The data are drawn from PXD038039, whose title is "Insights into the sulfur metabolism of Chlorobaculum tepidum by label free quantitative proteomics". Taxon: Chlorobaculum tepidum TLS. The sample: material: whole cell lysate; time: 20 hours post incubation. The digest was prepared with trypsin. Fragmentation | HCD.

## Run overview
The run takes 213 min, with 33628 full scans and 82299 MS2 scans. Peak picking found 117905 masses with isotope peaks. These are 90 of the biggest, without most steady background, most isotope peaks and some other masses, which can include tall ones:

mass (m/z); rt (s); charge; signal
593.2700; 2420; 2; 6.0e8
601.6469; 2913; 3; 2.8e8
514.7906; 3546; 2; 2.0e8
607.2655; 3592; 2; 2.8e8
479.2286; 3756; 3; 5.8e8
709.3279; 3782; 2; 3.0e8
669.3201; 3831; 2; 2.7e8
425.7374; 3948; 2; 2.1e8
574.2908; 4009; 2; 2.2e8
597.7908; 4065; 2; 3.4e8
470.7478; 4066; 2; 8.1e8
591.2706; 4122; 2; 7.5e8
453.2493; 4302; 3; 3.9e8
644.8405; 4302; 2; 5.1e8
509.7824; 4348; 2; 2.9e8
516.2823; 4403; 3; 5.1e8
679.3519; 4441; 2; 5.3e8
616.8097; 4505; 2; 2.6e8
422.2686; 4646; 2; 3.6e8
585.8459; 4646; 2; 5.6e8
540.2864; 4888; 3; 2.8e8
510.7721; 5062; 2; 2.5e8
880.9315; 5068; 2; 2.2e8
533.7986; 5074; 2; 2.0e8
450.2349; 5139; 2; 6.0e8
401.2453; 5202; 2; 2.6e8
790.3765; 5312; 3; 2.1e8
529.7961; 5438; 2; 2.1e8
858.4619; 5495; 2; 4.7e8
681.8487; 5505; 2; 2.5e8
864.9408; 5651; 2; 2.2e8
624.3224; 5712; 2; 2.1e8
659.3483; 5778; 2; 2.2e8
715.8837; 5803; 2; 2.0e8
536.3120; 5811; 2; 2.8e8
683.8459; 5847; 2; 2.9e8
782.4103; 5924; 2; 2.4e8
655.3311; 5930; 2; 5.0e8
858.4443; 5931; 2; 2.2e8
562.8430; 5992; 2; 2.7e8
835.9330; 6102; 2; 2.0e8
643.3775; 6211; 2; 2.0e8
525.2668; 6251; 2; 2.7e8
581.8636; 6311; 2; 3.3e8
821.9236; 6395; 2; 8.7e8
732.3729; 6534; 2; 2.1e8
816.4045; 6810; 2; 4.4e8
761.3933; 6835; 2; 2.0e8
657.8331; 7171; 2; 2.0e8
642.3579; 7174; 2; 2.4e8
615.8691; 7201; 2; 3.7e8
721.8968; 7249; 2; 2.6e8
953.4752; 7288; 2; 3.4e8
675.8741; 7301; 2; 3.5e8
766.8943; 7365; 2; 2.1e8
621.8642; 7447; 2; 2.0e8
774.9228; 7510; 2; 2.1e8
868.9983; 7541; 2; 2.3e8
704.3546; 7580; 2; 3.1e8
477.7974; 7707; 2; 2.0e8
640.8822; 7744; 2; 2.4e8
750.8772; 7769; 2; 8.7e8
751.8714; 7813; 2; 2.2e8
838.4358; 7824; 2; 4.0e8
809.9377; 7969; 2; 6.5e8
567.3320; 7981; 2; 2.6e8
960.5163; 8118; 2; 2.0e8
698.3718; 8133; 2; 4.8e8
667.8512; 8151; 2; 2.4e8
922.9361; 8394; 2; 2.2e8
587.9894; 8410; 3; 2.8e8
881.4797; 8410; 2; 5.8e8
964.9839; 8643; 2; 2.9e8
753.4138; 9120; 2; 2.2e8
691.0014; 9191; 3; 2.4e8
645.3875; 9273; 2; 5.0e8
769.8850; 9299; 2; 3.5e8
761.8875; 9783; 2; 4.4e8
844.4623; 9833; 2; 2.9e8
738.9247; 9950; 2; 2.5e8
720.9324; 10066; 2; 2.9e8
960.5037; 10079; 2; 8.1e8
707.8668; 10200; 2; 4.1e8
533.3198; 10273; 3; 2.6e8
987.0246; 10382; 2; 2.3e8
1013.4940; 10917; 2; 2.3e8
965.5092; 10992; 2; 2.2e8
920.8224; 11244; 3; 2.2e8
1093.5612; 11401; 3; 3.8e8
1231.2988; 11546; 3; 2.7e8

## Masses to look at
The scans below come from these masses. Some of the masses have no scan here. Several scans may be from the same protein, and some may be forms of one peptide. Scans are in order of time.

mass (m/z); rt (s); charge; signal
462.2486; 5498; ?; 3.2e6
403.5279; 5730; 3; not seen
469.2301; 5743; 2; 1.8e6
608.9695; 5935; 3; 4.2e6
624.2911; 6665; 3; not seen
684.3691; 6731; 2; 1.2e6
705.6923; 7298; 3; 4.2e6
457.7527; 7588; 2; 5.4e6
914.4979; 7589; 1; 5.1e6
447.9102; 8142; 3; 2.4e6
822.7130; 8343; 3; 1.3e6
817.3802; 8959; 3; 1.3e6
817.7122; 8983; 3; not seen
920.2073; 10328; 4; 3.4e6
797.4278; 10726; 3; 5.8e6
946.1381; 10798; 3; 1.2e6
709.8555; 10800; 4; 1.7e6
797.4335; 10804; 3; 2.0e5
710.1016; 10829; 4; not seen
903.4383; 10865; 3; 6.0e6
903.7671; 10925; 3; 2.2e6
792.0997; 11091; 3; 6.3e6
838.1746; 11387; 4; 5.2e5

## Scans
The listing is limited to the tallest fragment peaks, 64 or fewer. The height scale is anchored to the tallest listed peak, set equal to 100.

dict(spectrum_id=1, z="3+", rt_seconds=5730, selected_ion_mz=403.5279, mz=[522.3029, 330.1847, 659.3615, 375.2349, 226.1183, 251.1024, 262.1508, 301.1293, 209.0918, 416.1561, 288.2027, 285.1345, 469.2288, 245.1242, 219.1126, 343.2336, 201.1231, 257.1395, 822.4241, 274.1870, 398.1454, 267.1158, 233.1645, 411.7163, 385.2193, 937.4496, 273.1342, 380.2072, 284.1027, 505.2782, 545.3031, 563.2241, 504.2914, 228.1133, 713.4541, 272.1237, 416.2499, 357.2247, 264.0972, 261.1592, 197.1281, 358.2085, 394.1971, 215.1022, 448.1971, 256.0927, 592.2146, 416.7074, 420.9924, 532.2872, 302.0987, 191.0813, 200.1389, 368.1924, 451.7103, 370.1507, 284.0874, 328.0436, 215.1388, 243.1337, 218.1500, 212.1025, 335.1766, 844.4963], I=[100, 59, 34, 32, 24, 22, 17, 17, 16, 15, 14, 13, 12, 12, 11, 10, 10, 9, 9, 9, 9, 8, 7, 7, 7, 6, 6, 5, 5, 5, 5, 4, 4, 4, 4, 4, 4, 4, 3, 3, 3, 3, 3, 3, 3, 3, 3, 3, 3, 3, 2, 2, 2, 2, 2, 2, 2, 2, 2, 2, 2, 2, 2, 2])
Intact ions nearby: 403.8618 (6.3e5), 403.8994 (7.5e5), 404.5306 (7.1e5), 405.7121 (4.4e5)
Proposed peptides:
  DGVDYHFLSR, probability 99%
Protein: Guanylate kinase (gmk, Q8KFS5)
Labelled peaks: 201.1231 [internal-LS], 215.1022 [internal-VD], 233.1645 [internal-FL-CO], 245.1242 [y2-NH3], 257.1395 [internal-HF-CO], 261.1592 [internal-FL], 262.1508 [y2], 272.1237 [b3], 273.1342 [internal-YH-CO], 285.1345 [internal-HF], 301.1293 [internal-YH], 330.1847 [y5 2+], 357.2247 [y3-H2O], 358.2085 [y3-NH3], 375.2349 [y3], 411.7163 [y6 2+], 416.1561 [internal-DYH], 448.1971 [internal-YHF], 469.2288 [y7 2+], 504.2914 [y4-H2O], 505.2782 [y4-NH3], 522.3029 [y4], 563.2241 [internal-DYHF], 659.3615 [y5], 822.4241 [y6], 937.4496 [y7]

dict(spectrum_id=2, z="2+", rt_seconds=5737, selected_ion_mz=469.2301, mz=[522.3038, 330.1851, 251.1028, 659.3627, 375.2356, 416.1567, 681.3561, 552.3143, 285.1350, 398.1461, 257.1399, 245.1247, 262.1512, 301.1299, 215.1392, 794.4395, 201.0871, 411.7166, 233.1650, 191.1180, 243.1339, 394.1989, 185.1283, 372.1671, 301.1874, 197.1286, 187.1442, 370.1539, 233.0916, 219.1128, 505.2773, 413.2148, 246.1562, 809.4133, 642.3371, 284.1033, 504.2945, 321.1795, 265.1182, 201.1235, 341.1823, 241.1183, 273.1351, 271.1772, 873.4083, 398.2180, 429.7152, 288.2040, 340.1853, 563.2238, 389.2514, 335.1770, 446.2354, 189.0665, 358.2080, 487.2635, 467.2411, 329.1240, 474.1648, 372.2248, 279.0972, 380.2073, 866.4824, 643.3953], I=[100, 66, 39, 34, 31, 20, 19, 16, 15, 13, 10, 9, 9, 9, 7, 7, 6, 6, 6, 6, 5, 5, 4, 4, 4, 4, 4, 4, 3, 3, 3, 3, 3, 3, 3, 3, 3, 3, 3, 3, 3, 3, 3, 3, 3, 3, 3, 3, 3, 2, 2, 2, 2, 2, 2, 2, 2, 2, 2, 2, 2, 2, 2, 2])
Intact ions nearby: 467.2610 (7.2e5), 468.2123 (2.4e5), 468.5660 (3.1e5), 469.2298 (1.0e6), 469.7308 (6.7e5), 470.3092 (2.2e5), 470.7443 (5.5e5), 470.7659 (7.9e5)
Against scan 1, the neutral mass is about 271.12 Da lighter. Recurring here: scan 1's y2, y3, y4, y5, y5 2+ and y6 2+.
Proposed peptides:
  DYHFLSR, probability 99%
Protein: Guanylate kinase (gmk, Q8KFS5)
Labelled peaks: 201.1235 [internal-LS], 245.1247 [y2-NH3], 251.1028 [a2], 257.1399 [internal-HF-CO], 262.1512 [y2], 273.1351 [internal-YH-CO], 279.0972 [b2], 285.1350 [internal-HF], 301.1299 [internal-YH], 321.1795 [y5-H2O 2+], 330.1851 [y5 2+], 358.2080 [y3-NH3], 375.2356 [y3], 398.1461 [b3-H2O], 398.2180 [internal-HFL], 411.7166 [y6 2+], 416.1567 [b3], 504.2945 [y4-H2O], 505.2773 [y4-NH3], 522.3038 [y4], 563.2238 [b4], 642.3371 [y5-NH3], 659.3627 [y5]

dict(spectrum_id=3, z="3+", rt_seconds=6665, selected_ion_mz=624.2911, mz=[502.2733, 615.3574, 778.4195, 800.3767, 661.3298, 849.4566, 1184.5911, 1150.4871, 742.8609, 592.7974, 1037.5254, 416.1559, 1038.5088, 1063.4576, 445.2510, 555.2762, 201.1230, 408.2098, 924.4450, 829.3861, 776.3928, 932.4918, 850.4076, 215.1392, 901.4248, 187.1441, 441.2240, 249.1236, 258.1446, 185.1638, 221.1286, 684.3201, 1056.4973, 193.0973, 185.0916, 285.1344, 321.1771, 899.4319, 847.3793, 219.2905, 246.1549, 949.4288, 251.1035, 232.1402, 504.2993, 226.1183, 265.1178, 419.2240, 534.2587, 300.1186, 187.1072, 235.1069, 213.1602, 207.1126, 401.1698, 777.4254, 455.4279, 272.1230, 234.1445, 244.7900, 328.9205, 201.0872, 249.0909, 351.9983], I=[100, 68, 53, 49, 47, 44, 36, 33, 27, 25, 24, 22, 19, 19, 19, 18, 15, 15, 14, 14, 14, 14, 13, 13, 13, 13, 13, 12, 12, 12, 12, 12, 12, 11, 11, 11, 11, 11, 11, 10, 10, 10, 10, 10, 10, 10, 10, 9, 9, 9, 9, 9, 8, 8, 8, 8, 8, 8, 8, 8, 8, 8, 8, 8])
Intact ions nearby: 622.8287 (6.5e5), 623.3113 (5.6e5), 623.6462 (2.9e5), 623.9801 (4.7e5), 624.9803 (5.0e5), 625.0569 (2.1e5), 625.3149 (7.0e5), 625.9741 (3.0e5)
Relative to scan 1, the neutral mass is about 662.29 Da heavier. Recurring here: scan 1's b3. Moved by the same mass, divided by the ion's charge: that scan's y2 to 924.4450 (y7 here), y3 to 1037.5254 (y8 here), y4 to 1184.5911 (y9 here), y5 2+ to 661.3298 (y10 2+ here), y6 2+ to 742.8609 (y11 2+ here).
Proposed peptides:
  DGVDYHFLSREEFEK, probability 90%
Protein: Guanylate kinase (gmk, Q8KFS5)
Labelled peaks: 258.1446 [y2-H2O], 272.1230 [b3], 416.1559 [internal-DYH], 534.2587 [y4-H2O], 592.7974 [y9 2+], 661.3298 [y10 2+], 742.8609 [y11 2+], 800.3767 [y12 2+], 924.4450 [y7], 1037.5254 [y8], 1184.5911 [y9]
Further peaks fit a co-eluting peptide: GYKLENATM(+15.99)AYLGQAAR/3 at m/z 624.98, with 246.1549 [y2], 445.2510 [y4], 502.2733 [y5], 615.3574 [y6], 776.3928 [b7], 778.4195 [y7], 849.4566 [y8]

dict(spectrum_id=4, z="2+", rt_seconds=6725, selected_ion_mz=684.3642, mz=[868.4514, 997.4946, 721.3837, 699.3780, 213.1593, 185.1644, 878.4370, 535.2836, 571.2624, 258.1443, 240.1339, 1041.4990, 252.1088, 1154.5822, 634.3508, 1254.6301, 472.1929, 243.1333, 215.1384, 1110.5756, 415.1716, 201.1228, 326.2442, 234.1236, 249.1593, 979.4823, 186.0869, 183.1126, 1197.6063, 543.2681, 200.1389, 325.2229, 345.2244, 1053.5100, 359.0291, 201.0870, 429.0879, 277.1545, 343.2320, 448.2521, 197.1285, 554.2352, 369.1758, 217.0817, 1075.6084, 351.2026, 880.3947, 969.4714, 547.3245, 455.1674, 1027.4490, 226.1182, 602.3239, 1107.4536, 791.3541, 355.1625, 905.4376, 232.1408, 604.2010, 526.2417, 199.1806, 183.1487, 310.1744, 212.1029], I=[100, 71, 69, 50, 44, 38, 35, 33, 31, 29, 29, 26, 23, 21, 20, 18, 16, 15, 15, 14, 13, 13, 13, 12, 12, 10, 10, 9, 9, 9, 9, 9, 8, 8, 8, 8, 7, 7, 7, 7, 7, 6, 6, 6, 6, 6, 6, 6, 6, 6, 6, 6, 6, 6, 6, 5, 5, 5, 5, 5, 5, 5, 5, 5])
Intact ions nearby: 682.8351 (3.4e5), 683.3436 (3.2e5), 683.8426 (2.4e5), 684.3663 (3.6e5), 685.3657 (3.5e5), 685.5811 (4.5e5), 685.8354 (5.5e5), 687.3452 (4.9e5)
Proposed peptides:
  LGSLEFSVSATTR, probability 99%
Protein: Guanylate kinase (gmk, Q8KFS5)
Labelled peaks: 183.1126 [internal-SL-H2O], 201.1228 [internal-SL], 215.1384 [internal-LE-CO], 240.1339 [b3-H2O], 243.1333 [internal-LE], 258.1443 [b3], 448.2521 [y4], 535.2836 [y5], 634.3508 [y6], 721.3837 [y7], 868.4514 [y8], 979.4823 [y9-H2O], 997.4946 [y9], 1110.5756 [y10], 1197.6063 [y11], 1254.6301 [y12]

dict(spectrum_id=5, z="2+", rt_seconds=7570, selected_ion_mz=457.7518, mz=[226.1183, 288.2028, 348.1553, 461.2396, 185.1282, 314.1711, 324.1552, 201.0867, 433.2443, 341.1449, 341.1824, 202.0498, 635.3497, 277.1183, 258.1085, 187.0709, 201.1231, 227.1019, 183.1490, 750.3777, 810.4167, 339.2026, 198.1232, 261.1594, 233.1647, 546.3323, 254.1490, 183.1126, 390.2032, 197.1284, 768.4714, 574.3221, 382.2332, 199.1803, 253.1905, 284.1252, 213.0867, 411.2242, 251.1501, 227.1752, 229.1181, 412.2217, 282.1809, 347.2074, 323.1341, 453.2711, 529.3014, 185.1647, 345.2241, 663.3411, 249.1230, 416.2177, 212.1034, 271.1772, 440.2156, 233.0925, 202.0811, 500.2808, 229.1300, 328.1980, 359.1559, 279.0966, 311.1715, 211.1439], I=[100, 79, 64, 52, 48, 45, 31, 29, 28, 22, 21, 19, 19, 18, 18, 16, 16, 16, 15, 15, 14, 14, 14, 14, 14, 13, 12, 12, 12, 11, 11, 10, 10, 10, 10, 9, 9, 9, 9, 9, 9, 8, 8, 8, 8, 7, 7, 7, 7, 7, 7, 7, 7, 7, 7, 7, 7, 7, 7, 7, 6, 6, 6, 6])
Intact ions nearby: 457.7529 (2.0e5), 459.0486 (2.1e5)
Proposed peptides:
  IAEFLPQP, probability 95%
Protein: Guanylate kinase (gmk, Q8KFS5)
Labelled peaks: 185.1282 [b2], 226.1183 [y2-H2O], 227.1019 [y2-NH3], 314.1711 [b3], 324.1552 [y3-NH3], 339.2026 [internal-LPQ], 341.1824 [y3], 348.1553 [internal-AEF], 390.2032 [internal-EFL], 433.2443 [a4], 461.2396 [b4], 546.3323 [a5], 574.3221 [b5]

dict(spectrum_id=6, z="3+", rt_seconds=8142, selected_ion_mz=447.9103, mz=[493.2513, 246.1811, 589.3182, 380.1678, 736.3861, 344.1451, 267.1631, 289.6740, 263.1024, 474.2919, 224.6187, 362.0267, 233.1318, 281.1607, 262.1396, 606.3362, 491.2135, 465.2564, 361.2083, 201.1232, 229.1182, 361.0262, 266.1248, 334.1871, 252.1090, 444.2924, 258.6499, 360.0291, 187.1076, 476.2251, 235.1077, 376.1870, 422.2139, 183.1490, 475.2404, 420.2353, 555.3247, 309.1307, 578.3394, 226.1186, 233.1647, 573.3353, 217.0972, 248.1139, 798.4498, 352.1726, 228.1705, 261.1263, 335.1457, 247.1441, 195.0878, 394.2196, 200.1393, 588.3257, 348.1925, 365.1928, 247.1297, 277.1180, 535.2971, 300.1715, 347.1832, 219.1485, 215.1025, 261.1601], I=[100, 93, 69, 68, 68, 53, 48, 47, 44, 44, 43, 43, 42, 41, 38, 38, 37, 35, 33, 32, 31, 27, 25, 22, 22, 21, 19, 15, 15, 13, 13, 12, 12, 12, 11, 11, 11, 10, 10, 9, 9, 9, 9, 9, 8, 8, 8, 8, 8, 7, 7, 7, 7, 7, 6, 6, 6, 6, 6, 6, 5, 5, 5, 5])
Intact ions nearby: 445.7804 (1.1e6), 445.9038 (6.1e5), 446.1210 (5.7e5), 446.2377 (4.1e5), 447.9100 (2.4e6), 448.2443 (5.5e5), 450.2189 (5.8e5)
Proposed peptides:
  AGHNLLFDLDVK, probability 99%
Protein: Guanylate kinase (gmk, Q8KFS5)
Labelled peaks: 228.1705 [y2-H2O], 246.1811 [y2], 247.1297 [b5 2+], 248.1139 [b3-H2O], 266.1248 [b3], 309.1307 [internal-GHN], 344.1451 [internal-DLD], 352.1726 [a4], 361.2083 [y3], 365.1928 [internal-HNL], 376.1870 [internal-LFD], 380.1678 [b4], 422.2139 [internal-GHNL], 465.2564 [a5], 474.2919 [y4], 475.2404 [b5-H2O], 476.2251 [b5-NH3], 491.2135 [internal-FDLD], 493.2513 [b5], 578.3394 [a6], 588.3257 [b6-H2O], 589.3182 [y5], 606.3362 [b6], 736.3861 [y6]

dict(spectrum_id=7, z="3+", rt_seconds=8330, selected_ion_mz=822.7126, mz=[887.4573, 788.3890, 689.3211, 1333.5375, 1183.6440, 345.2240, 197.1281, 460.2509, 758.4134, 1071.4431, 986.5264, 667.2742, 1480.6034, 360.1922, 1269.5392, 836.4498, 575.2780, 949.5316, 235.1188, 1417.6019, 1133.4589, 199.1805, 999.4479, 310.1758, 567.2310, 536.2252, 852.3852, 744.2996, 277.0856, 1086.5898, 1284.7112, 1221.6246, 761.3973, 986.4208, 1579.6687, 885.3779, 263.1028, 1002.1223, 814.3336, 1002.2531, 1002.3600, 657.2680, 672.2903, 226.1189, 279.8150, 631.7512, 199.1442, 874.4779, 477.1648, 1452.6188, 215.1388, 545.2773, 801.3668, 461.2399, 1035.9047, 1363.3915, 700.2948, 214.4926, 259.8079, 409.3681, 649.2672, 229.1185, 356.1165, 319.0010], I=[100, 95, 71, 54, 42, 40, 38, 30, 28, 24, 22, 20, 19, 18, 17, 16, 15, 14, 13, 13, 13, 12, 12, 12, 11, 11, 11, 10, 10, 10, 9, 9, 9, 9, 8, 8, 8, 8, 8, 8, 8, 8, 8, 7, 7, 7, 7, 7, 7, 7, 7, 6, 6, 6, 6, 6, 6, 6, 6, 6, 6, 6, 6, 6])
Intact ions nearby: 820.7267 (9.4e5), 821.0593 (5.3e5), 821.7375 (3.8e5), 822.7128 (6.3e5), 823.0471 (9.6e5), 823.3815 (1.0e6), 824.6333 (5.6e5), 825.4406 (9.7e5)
Proposed peptides:
  AEM(+15.99)ELSHAGEFDFVVVNDDLGR, probability 99%
Protein: Guanylate kinase (gmk, Q8KFS5)
Labelled peaks: 199.1442 [internal-VV], 229.1185 [internal-DL], 263.1028 [internal-FD], 277.0856 [internal-EM(+15.99)], 345.2240 [y3], 460.2509 [y4], 461.2399 [internal-DFVV], 477.1648 [b4], 536.2252 [b10 2+], 575.2780 [y5], 667.2742 [b12 2+], 672.2903 [y6-NH3], 689.3211 [y6], 788.3890 [y7], 814.3336 [b7], 885.3779 [b8], 887.4573 [y8], 986.5264 [y9], 1071.4431 [b10], 1269.5392 [b12-CH4SO], 1333.5375 [b12], 1452.6188 [a13], 1480.6034 [b13], 1579.6687 [b14]

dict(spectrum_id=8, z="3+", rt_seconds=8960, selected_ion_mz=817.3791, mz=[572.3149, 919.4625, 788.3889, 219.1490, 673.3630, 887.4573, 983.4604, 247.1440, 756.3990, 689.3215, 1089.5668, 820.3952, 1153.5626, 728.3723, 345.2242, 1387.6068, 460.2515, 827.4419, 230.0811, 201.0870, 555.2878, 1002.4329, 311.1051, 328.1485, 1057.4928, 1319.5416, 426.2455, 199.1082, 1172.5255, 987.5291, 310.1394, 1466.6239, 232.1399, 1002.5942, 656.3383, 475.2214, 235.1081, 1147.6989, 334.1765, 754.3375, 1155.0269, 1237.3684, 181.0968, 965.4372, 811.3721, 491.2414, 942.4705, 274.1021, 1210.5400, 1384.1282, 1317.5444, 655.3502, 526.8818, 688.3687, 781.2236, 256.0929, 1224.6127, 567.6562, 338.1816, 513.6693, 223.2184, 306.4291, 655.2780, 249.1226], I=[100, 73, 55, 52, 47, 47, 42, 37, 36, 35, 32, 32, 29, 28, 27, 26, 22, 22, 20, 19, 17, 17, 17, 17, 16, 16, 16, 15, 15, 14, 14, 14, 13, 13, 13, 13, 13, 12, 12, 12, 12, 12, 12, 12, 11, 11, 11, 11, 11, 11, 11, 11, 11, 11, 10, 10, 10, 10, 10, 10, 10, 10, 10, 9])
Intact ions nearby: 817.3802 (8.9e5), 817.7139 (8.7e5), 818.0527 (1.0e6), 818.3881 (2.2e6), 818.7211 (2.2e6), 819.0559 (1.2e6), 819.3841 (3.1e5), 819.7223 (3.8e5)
Compared with scan 7, this peptide measures about 16.00 Da lighter. The peaks in common include scan 7's y3, y4, y6, y7 and y8. Moved by the same mass: scan 7's b12 to 1317.5444.
Proposed peptides:
  AEMELSHAGEFDFVVVNDDLGR, probability 90%
Protein: Guanylate kinase (gmk, Q8KFS5)
Labelled peaks: 201.0870 [b2], 232.1399 [y2], 345.2242 [y3], 460.2515 [y4], 689.3215 [y6], 788.3889 [y7], 811.3721 [precursor-H2O 3+], 887.4573 [y8], 1317.5444 [b12]
Further peaks fit a co-eluting peptide: VFSEGSFPTEFAGIYM(+15.99)TPAQTR/3 at m/z 818.05, with 247.1440 [b2], 334.1765 [b3], 572.3149 [y5], 673.3630 [y6], 754.3375 [b7], 820.3952 [y7], 983.4604 [y8], 1153.5626 [y10]

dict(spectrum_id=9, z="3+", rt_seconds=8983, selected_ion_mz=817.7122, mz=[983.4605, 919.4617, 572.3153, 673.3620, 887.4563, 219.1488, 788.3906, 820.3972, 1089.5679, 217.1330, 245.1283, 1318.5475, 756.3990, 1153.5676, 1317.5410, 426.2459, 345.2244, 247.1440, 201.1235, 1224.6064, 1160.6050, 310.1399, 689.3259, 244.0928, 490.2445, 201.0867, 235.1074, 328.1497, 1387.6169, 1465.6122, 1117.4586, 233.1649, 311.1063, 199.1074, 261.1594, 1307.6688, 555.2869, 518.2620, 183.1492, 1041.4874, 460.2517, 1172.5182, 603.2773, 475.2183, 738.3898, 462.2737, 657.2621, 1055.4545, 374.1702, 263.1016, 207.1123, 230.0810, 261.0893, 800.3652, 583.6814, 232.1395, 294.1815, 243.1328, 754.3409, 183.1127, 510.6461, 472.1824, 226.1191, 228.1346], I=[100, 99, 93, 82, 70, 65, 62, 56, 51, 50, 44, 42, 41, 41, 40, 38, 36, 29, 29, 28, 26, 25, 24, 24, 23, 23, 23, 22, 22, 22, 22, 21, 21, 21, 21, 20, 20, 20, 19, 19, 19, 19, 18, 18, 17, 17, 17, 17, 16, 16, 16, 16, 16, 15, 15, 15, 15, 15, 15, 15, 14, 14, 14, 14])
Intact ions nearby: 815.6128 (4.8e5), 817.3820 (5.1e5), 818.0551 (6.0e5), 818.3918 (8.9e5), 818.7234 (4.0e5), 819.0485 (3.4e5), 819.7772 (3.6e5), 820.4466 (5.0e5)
Proposed peptides:
  AEMELSHAGEFDFVVVNDDLGR via the M+1 peak, probability 90%
Protein: Guanylate kinase (gmk, Q8KFS5)
Labelled peaks: 201.0867 [b2], 232.1395 [y2], 345.2244 [y3], 460.2517 [y4], 689.3259 [y6], 788.3906 [y7], 887.4563 [y8], 1055.4545 [b10], 1317.5410 [b12], 1318.5475 [b12 isotope]

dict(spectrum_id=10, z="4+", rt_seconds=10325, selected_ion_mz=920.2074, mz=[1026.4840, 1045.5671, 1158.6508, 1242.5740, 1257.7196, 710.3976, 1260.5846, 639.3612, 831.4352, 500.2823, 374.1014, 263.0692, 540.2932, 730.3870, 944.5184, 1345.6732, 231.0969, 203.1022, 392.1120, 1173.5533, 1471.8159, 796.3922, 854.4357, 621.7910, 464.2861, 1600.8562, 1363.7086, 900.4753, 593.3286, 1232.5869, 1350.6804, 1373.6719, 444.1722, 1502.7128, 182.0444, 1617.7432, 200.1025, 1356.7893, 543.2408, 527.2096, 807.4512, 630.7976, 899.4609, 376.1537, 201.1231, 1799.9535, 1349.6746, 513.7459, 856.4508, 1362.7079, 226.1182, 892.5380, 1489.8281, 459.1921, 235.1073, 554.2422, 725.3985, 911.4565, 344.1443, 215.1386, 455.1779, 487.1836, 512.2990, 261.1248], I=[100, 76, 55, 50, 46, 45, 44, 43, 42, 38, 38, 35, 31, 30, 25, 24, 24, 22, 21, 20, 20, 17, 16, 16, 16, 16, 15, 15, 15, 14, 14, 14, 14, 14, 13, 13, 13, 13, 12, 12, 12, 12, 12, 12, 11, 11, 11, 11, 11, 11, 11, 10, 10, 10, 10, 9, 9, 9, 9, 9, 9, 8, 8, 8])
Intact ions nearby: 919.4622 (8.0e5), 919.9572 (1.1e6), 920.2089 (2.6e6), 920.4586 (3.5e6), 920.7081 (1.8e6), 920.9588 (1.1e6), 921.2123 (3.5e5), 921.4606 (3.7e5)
Proposed peptides:
  TELRPQEGDFSIEDM(+15.99)IAQEDVVITITHEGFIK via the M+1 peak, probability 90%
Protein: DNA gyrase subunit A (gyrA, Q8KG27)
Labelled peaks: 200.1025 [internal-AQ], 201.1231 [internal-SI], 203.1022 [a2], 215.1386 [internal-IT], 226.1182 [internal-PQ], 231.0969 [b2], 235.1073 [internal-FS], 261.1248 [internal-M(+15.99)I], 263.0692 [internal-DM(+15.99)], 344.1443 [internal-EDV], 374.1014 [internal-EDM(+15.99)-H2O], 376.1537 [internal-DM(+15.99)I], 392.1120 [internal-EDM(+15.99)], 444.1722 [internal-AQED], 464.2861 [y4], 500.2823 [b4], 513.7459 [b9 2+], 527.2096 [internal-PQEGD], 593.3286 [y5], 621.7910 [b11-H2O 2+], 630.7976 [b11 2+], 725.3985 [b6], 730.3870 [y6], 831.4352 [y7], 854.4357 [b7], 856.4508 [y15-NH3 2+], 900.4753 [y16 2+], 911.4565 [b8], 944.5184 [y8], 1026.4840 [b9], 1045.5671 [y9], 1158.6508 [y10], 1173.5533 [b10], 1232.5869 [a11], 1242.5740 [b11-H2O], 1257.7196 [y11], 1260.5846 [b11], 1345.6732 [a12], 1356.7893 [y12], 1373.6719 [b12], 1471.8159 [y13], 1502.7128 [b13], 1600.8562 [y14], 1617.7432 [b14], 1799.9535 [y16]

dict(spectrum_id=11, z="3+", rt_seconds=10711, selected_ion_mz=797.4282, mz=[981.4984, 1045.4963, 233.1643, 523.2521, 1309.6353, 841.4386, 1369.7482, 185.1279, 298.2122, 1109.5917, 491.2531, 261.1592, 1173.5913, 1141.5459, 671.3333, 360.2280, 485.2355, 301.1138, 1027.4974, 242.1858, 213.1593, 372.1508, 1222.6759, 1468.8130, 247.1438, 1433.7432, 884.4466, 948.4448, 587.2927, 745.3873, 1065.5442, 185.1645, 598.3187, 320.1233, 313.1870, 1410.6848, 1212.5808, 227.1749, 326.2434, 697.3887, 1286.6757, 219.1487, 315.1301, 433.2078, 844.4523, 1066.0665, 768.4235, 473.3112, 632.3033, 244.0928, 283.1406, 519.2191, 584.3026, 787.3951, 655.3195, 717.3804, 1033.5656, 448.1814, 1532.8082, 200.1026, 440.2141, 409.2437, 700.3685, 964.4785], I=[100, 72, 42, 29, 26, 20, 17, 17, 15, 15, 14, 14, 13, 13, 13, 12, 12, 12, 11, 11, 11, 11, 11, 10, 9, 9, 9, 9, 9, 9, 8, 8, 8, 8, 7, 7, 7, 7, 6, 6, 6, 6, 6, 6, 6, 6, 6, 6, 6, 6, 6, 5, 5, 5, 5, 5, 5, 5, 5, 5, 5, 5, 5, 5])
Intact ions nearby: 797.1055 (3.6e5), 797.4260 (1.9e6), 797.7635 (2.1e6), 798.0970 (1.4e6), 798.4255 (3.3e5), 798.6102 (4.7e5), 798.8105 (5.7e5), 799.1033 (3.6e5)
Proposed peptides:
  IFGDQALLVFLKPPSM(+15.99)EELAR, probability 99%
Protein: Guanylate kinase (gmk, Q8KFS5)
Labelled peaks: 233.1643 [a2], 261.1592 [b2], 298.2122 [internal-ALL], 301.1138 [internal-GDQ], 313.1870 [internal-QAL], 315.1301 [internal-DQA], 320.1233 [internal-FGD], 326.2434 [internal-LLV], 360.2280 [internal-LVF], 372.1508 [internal-GDQA], 433.2078 [b4], 448.1814 [internal-FGDQ], 473.3112 [internal-LLVF], 491.2531 [y9-CH4SO 2+], 523.2521 [y9 2+], 632.3033 [b6], 717.3804 [y12 2+], 745.3873 [b7], 787.3951 [y7-CH4SO], 841.4386 [b8-NH3], 884.4466 [y8-CH4SO], 948.4448 [y8], 981.4984 [y9-CH4SO], 1045.4963 [y9], 1109.5917 [y10-CH4SO], 1173.5913 [y10], 1222.6759 [y11-CH4SO], 1286.6757 [y11], 1369.7482 [y12-CH4SO], 1433.7432 [y12], 1468.8130 [y13-CH4SO], 1532.8082 [y13]

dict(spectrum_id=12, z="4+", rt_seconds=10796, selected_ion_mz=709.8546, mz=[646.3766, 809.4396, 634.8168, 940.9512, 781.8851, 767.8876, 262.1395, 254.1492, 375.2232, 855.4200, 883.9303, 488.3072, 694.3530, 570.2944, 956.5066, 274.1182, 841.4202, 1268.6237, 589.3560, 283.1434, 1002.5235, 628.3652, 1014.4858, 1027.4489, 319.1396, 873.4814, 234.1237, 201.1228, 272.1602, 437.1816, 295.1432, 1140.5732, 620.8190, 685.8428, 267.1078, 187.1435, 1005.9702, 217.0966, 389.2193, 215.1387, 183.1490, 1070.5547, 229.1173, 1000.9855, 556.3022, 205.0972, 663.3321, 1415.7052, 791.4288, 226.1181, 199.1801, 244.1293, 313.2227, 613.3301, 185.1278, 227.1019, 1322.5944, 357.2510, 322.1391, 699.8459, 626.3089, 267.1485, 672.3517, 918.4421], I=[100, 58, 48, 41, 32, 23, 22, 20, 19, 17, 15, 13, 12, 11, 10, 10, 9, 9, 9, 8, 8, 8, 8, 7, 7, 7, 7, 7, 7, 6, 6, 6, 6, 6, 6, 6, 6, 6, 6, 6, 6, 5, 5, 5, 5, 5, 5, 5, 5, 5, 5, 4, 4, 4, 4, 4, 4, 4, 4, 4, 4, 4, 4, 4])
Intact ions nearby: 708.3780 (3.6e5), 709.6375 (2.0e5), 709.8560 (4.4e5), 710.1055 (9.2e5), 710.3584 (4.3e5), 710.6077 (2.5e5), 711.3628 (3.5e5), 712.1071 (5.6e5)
Proposed peptides:
  KIAENGFIEHEFFFGNFYGTLLDK, probability 99%
Protein: Guanylate kinase (gmk, Q8KFS5)
Labelled peaks: 185.1278 [internal-IA], 187.1435 [internal-TL-CO], 201.1228 [internal-LD-CO], 205.0972 [internal-GF], 215.1387 [internal-TL], 229.1173 [internal-LD], 244.1293 [y2-H2O], 254.1492 [internal-GTL-H2O], 262.1395 [y2], 267.1078 [internal-EH], 267.1485 [internal-FF-CO], 272.1602 [internal-GTL], 295.1432 [internal-FF], 313.2227 [b3], 319.1396 [internal-NGF], 322.1391 [internal-YGT], 375.2232 [y3], 488.3072 [y4], 570.2944 [b10 2+], 589.3560 [y5], 613.3301 [b6], 626.3089 [b11-NH3 2+], 628.3652 [y6-H2O], 634.8168 [b11 2+], 646.3766 [y6], 781.8851 [b13 2+], 791.4288 [y7-H2O], 809.4396 [y7], 855.4200 [b14 2+], 873.4814 [b8], 883.9303 [b15 2+], 940.9512 [b16 2+], 956.5066 [y8], 1002.5235 [b9], 1005.9702 [b17-NH3 2+], 1014.4858 [b17 2+], 1070.5547 [y9], 1268.6237 [b11], 1415.7052 [b12]

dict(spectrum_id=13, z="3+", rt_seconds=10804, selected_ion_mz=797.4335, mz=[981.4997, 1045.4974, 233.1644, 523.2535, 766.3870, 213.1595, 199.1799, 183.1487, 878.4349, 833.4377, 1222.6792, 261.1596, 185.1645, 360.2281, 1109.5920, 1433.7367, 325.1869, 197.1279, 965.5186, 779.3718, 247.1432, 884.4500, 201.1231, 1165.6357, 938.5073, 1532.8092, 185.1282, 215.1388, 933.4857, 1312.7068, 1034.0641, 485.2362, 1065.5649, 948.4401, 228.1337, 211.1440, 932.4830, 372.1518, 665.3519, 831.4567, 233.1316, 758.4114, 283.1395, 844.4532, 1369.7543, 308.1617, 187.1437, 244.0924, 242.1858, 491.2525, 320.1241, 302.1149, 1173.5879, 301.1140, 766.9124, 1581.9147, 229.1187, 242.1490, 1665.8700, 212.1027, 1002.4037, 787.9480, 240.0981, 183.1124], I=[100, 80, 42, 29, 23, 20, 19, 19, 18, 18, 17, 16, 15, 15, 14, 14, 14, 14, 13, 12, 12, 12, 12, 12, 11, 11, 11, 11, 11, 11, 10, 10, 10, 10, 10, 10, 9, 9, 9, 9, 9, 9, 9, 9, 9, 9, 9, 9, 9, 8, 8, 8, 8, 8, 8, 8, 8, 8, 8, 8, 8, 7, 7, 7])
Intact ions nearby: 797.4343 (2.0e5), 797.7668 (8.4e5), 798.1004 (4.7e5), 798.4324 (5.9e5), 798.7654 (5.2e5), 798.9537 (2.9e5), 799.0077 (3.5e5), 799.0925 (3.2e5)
Same precursor as scan 11, but 2 min later. Recurring here: scan 11's b2, y8, y9, y9 2+, y10, y12 and y13.
Proposed peptides:
  IFGDQALLVFLKPPSM(+15.99)EELAR, probability 90%
Protein: Guanylate kinase (gmk, Q8KFS5)
Labelled peaks: 233.1644 [a2], 261.1596 [b2], 301.1140 [internal-GDQ], 320.1241 [internal-FGD], 360.2281 [internal-LVF], 372.1518 [internal-GDQA], 491.2525 [y9-CH4SO 2+], 523.2535 [y9 2+], 766.9124 [y13 2+], 884.4500 [y8-CH4SO], 948.4401 [y8], 981.4997 [y9-CH4SO], 1045.4974 [y9], 1065.5649 [y19 2+], 1109.5920 [y10-CH4SO], 1173.5879 [y10], 1222.6792 [y11-CH4SO], 1433.7367 [y12], 1532.8092 [y13]

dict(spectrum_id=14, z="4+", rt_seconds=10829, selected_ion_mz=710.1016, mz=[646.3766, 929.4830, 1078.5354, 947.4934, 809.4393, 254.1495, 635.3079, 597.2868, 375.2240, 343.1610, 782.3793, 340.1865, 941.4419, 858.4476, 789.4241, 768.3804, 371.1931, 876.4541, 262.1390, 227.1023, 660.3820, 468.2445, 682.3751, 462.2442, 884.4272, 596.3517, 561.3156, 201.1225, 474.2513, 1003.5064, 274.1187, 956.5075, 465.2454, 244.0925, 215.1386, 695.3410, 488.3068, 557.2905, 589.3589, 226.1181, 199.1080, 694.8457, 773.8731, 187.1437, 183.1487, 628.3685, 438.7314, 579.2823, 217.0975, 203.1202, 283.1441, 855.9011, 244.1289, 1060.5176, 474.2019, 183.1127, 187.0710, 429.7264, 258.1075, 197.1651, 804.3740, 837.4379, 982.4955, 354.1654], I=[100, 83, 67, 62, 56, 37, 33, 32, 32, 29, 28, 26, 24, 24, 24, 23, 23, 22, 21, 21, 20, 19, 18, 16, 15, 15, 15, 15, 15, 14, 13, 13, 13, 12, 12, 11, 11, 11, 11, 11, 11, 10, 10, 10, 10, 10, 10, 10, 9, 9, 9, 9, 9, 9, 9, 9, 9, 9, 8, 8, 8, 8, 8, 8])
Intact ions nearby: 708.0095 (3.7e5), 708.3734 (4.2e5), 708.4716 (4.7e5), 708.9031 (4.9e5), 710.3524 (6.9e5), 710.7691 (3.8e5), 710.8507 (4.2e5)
Compared with scan 12, the neutral mass is about 0.99 Da heavier. Shared peaks include scan 12's y2, y3, y4, y5, y6, y7 and y8. Moved by the same mass, divided by the ion's charge: that scan's b9 to 1003.5064, b11 2+ to 635.3079, b13 2+ to 782.3793, b15 2+ to 884.4272, b16 2+ to 941.4419.
Proposed peptides:
  KIAEN(+0.98)GFIEHEFFFGNFYGTLLDK, probability 90%
Protein: Guanylate kinase (gmk, Q8KFS5)
Labelled peaks: 244.1289 [y2-H2O], 262.1390 [y2], 375.2240 [y3], 488.3068 [y4], 557.2905 [b5], 589.3589 [y5], 597.2868 [b6-NH3], 628.3685 [y6-H2O], 635.3079 [b11 2+], 646.3766 [y6], 782.3793 [b13 2+], 809.4393 [y7], 884.4272 [b15 2+], 941.4419 [b16 2+], 956.5075 [y8], 1003.5064 [b9]

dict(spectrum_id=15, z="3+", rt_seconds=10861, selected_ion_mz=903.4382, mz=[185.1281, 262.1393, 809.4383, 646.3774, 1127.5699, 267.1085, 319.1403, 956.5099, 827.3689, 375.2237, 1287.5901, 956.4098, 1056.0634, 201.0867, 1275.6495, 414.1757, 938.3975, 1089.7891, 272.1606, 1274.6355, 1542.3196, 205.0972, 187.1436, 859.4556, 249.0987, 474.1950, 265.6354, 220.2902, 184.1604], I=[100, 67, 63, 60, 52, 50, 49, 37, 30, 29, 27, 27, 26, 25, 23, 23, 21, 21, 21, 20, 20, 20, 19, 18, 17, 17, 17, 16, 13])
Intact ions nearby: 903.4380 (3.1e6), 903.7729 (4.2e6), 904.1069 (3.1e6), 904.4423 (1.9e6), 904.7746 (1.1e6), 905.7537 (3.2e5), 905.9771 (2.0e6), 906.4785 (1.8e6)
Against scan 12, the neutral mass is about 128.10 Da lighter. Shared peaks include that scan's y2, y3, y6, y7 and y8. Moved by the same mass: scan 12's b3 to 185.1281 (b2 here), b12 to 1287.5901 (b11 here).
Proposed peptides:
  IAENGFIEHEFFFGNFYGTLLDK, probability 90%
Protein: Guanylate kinase (gmk, Q8KFS5)
Labelled peaks: 185.1281 [b2], 201.0867 [internal-AE], 205.0972 [internal-GF], 249.0987 [internal-EH-H2O], 262.1393 [y2], 267.1085 [internal-EH], 272.1606 [internal-GTL], 319.1403 [internal-NGF], 375.2237 [y3], 414.1757 [internal-HEF], 646.3774 [y6], 809.4383 [y7], 956.5099 [y8], 1127.5699 [y10], 1274.6355 [y11], 1275.6495 [y11 isotope], 1287.5901 [b11]

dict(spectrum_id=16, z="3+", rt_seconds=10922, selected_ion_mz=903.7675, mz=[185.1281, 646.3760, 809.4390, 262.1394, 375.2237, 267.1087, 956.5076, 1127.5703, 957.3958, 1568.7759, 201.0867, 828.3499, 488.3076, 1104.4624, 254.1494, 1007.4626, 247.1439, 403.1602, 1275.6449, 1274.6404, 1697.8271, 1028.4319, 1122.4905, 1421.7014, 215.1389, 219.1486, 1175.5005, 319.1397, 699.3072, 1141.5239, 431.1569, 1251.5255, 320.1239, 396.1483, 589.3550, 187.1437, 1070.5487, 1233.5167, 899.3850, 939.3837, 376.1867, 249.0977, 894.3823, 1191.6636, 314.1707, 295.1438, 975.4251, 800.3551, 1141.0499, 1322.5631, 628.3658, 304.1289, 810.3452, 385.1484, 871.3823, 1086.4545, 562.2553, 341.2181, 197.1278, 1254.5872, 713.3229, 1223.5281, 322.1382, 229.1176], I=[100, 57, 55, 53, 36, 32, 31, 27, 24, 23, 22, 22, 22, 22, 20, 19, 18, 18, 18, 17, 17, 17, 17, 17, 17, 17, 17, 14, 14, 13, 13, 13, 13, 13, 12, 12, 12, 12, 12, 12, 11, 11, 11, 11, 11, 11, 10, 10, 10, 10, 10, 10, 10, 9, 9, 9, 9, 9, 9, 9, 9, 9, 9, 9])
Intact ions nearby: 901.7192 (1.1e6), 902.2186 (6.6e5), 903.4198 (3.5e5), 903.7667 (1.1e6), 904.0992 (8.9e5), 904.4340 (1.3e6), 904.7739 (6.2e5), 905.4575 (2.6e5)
Compared with scan 15, this peptide measures about 0.99 Da heavier. Shared peaks include scan 15's b2, y2, y3, y6, y7, y8, y10 and y11.
Proposed peptides:
  IAEN(+0.98)GFIEHEFFFGNFYGTLLDK, probability 98%
Protein: Guanylate kinase (gmk, Q8KFS5)
Labelled peaks: 185.1281 [b2], 187.1437 [internal-TL-CO], 197.1278 [internal-TL-H2O], 201.0867 [internal-AE], 215.1389 [internal-TL], 229.1176 [internal-LD], 249.0977 [internal-EH-H2O], 262.1394 [y2], 267.1087 [internal-EH], 295.1438 [internal-FF], 304.1289 [internal-YGT-H2O], 314.1707 [b3], 319.1397 [internal-FGN], 320.1239 [internal-N(+0.98)GF], 322.1382 [internal-YGT], 375.2237 [y3], 396.1483 [internal-EHE], 488.3076 [y4], 562.2553 [b10-H2O 2+], 589.3550 [y5], 628.3658 [y6-H2O], 646.3760 [y6], 809.4390 [y7], 956.5076 [y8], 1070.5487 [y9], 1127.5703 [y10], 1141.0499 [y19 2+], 1141.5239 [b10], 1274.6404 [y11], 1275.6449 [y11 isotope], 1421.7014 [y12], 1568.7759 [y13], 1697.8271 [y14]

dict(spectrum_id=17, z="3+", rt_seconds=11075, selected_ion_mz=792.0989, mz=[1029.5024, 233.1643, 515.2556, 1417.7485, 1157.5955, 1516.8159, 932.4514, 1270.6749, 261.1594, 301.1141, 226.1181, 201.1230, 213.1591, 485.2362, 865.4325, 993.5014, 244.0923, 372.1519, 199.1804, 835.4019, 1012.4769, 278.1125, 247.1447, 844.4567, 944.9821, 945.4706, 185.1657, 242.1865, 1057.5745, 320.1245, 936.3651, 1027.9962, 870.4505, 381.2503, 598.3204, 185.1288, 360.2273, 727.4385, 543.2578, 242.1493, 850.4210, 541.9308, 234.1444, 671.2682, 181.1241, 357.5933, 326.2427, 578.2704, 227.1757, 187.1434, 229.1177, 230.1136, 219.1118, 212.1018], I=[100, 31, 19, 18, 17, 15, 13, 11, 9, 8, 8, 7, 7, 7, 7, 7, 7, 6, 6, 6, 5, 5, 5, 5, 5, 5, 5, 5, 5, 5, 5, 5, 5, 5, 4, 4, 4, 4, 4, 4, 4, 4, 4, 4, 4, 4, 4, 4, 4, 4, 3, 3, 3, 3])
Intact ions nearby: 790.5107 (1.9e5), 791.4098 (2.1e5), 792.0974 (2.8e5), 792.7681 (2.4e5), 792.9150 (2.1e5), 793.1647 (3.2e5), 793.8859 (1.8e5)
Compared with scan 11, this peptide measures about 15.99 Da lighter. Recurring here: that scan's b2. Moved by the same mass, divided by the ion's charge: scan 11's y8 to 932.4514, y9 to 1029.5024, y9 2+ to 515.2556, y10 to 1157.5955, y11 to 1270.6749.
Proposed peptides:
  IFGDQALLVFLKPPSMEELAR, probability 90%
Protein: Guanylate kinase (gmk, Q8KFS5)
Labelled peaks: 185.1288 [internal-AL], 185.1657 [internal-LV-CO], 199.1804 [internal-LL-CO], 213.1591 [internal-LV], 227.1757 [internal-LL], 233.1643 [a2], 242.1865 [internal-LK], 244.0923 [internal-DQ], 247.1447 [internal-VF], 261.1594 [b2], 301.1141 [internal-GDQ], 320.1245 [internal-FGD], 326.2427 [internal-LLV], 360.2273 [internal-LVF], 372.1519 [internal-GDQA], 515.2556 [y9 2+], 543.2578 [b5-H2O], 671.2682 [internal-PPSMEE], 835.4019 [y7], 932.4514 [y8], 1012.4769 [y9-NH3], 1029.5024 [y9], 1057.5745 [y19 2+], 1157.5955 [y10], 1270.6749 [y11], 1417.7485 [y12], 1516.8159 [y13]

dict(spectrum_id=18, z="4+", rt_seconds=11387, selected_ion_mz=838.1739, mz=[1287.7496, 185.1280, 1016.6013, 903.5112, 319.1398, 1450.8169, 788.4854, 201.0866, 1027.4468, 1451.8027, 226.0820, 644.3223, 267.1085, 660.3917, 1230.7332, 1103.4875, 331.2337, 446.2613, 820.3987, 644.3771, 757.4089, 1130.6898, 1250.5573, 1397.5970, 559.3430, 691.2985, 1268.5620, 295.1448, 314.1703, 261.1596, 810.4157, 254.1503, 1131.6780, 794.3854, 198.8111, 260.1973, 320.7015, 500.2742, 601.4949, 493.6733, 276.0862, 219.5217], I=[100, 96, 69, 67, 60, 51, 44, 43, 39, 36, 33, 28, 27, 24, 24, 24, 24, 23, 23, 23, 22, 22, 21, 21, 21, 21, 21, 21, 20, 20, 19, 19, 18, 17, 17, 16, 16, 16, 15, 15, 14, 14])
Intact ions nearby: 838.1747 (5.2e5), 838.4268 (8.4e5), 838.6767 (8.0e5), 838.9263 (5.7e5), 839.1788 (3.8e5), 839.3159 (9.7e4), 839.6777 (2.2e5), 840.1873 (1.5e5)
Compared with scan 15, the neutral mass is about 641.37 Da heavier. Shared peaks include that scan's b2. Moved by the same mass: that scan's y2 to 903.5112 (y8 here), y3 to 1016.6013 (y9 here), y6 to 1287.7496 (y12 here), y7 to 1450.8169 (y13 here).
Proposed peptides:
  IAENGFIEHEFFFGNFYGTLLDKTIDAIK, probability 90%
Protein: Guanylate kinase (gmk, Q8KFS5)
Labelled peaks: 185.1280 [b2], 201.0866 [internal-AE], 260.1973 [y2], 261.1596 [internal-FI], 267.1085 [internal-EH], 295.1448 [internal-FF], 314.1703 [b3], 319.1398 [internal-NGF], 331.2337 [y3], 446.2613 [y4], 559.3430 [y5], 644.3771 [y12 2+], 660.3917 [y6], 788.4854 [y7], 903.5112 [y8], 1016.6013 [y9], 1230.7332 [y11], 1287.7496 [y12], 1450.8169 [y13]

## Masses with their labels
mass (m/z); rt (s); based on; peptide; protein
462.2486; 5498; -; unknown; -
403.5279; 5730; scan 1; DGVDYHFLSR; gmk
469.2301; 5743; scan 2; DYHFLSR; gmk
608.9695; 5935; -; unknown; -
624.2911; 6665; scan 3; DGVDYHFLSREEFEK; gmk
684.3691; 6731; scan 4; LGSLEFSVSATTR; gmk
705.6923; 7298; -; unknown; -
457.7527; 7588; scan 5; IAEFLPQP; gmk
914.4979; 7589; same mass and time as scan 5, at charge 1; IAEFLPQP; gmk
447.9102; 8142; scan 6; AGHNLLFDLDVK; gmk
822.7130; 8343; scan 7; AEM(+15.99)ELSHAGEFDFVVVNDDLGR; gmk
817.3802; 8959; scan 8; AEMELSHAGEFDFVVVNDDLGR; gmk
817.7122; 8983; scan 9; AEMELSHAGEFDFVVVNDDLGR via the M+1 peak; gmk
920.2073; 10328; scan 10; TELRPQEGDFSIEDM(+15.99)IAQEDVVITITHEGFIK via the M+1 peak; gyrA
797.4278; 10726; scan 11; IFGDQALLVFLKPPSM(+15.99)EELAR; gmk
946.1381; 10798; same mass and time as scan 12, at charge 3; KIAENGFIEHEFFFGNFYGTLLDK; gmk
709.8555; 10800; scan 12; KIAENGFIEHEFFFGNFYGTLLDK; gmk
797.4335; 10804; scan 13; IFGDQALLVFLKPPSM(+15.99)EELAR; gmk
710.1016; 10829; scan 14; KIAEN(+0.98)GFIEHEFFFGNFYGTLLDK; gmk
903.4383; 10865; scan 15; IAENGFIEHEFFFGNFYGTLLDK; gmk
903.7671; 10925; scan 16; IAEN(+0.98)GFIEHEFFFGNFYGTLLDK; gmk
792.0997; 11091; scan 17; IFGDQALLVFLKPPSMEELAR; gmk
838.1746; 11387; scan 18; IAENGFIEHEFFFGNFYGTLLDKTIDAIK; gmk

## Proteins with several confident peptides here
- Scans 1, 2, 3, 4, 5, 6, 7, 8, 9, 11, 12, 13, 14, 15, 16, 17 and 18: 11 peptides of Guanylate kinase (gmk, Q8KFS5). These scans cover residues 34-46, 54-110, 118-138, 158-179 and 188-195 of its 195 residues.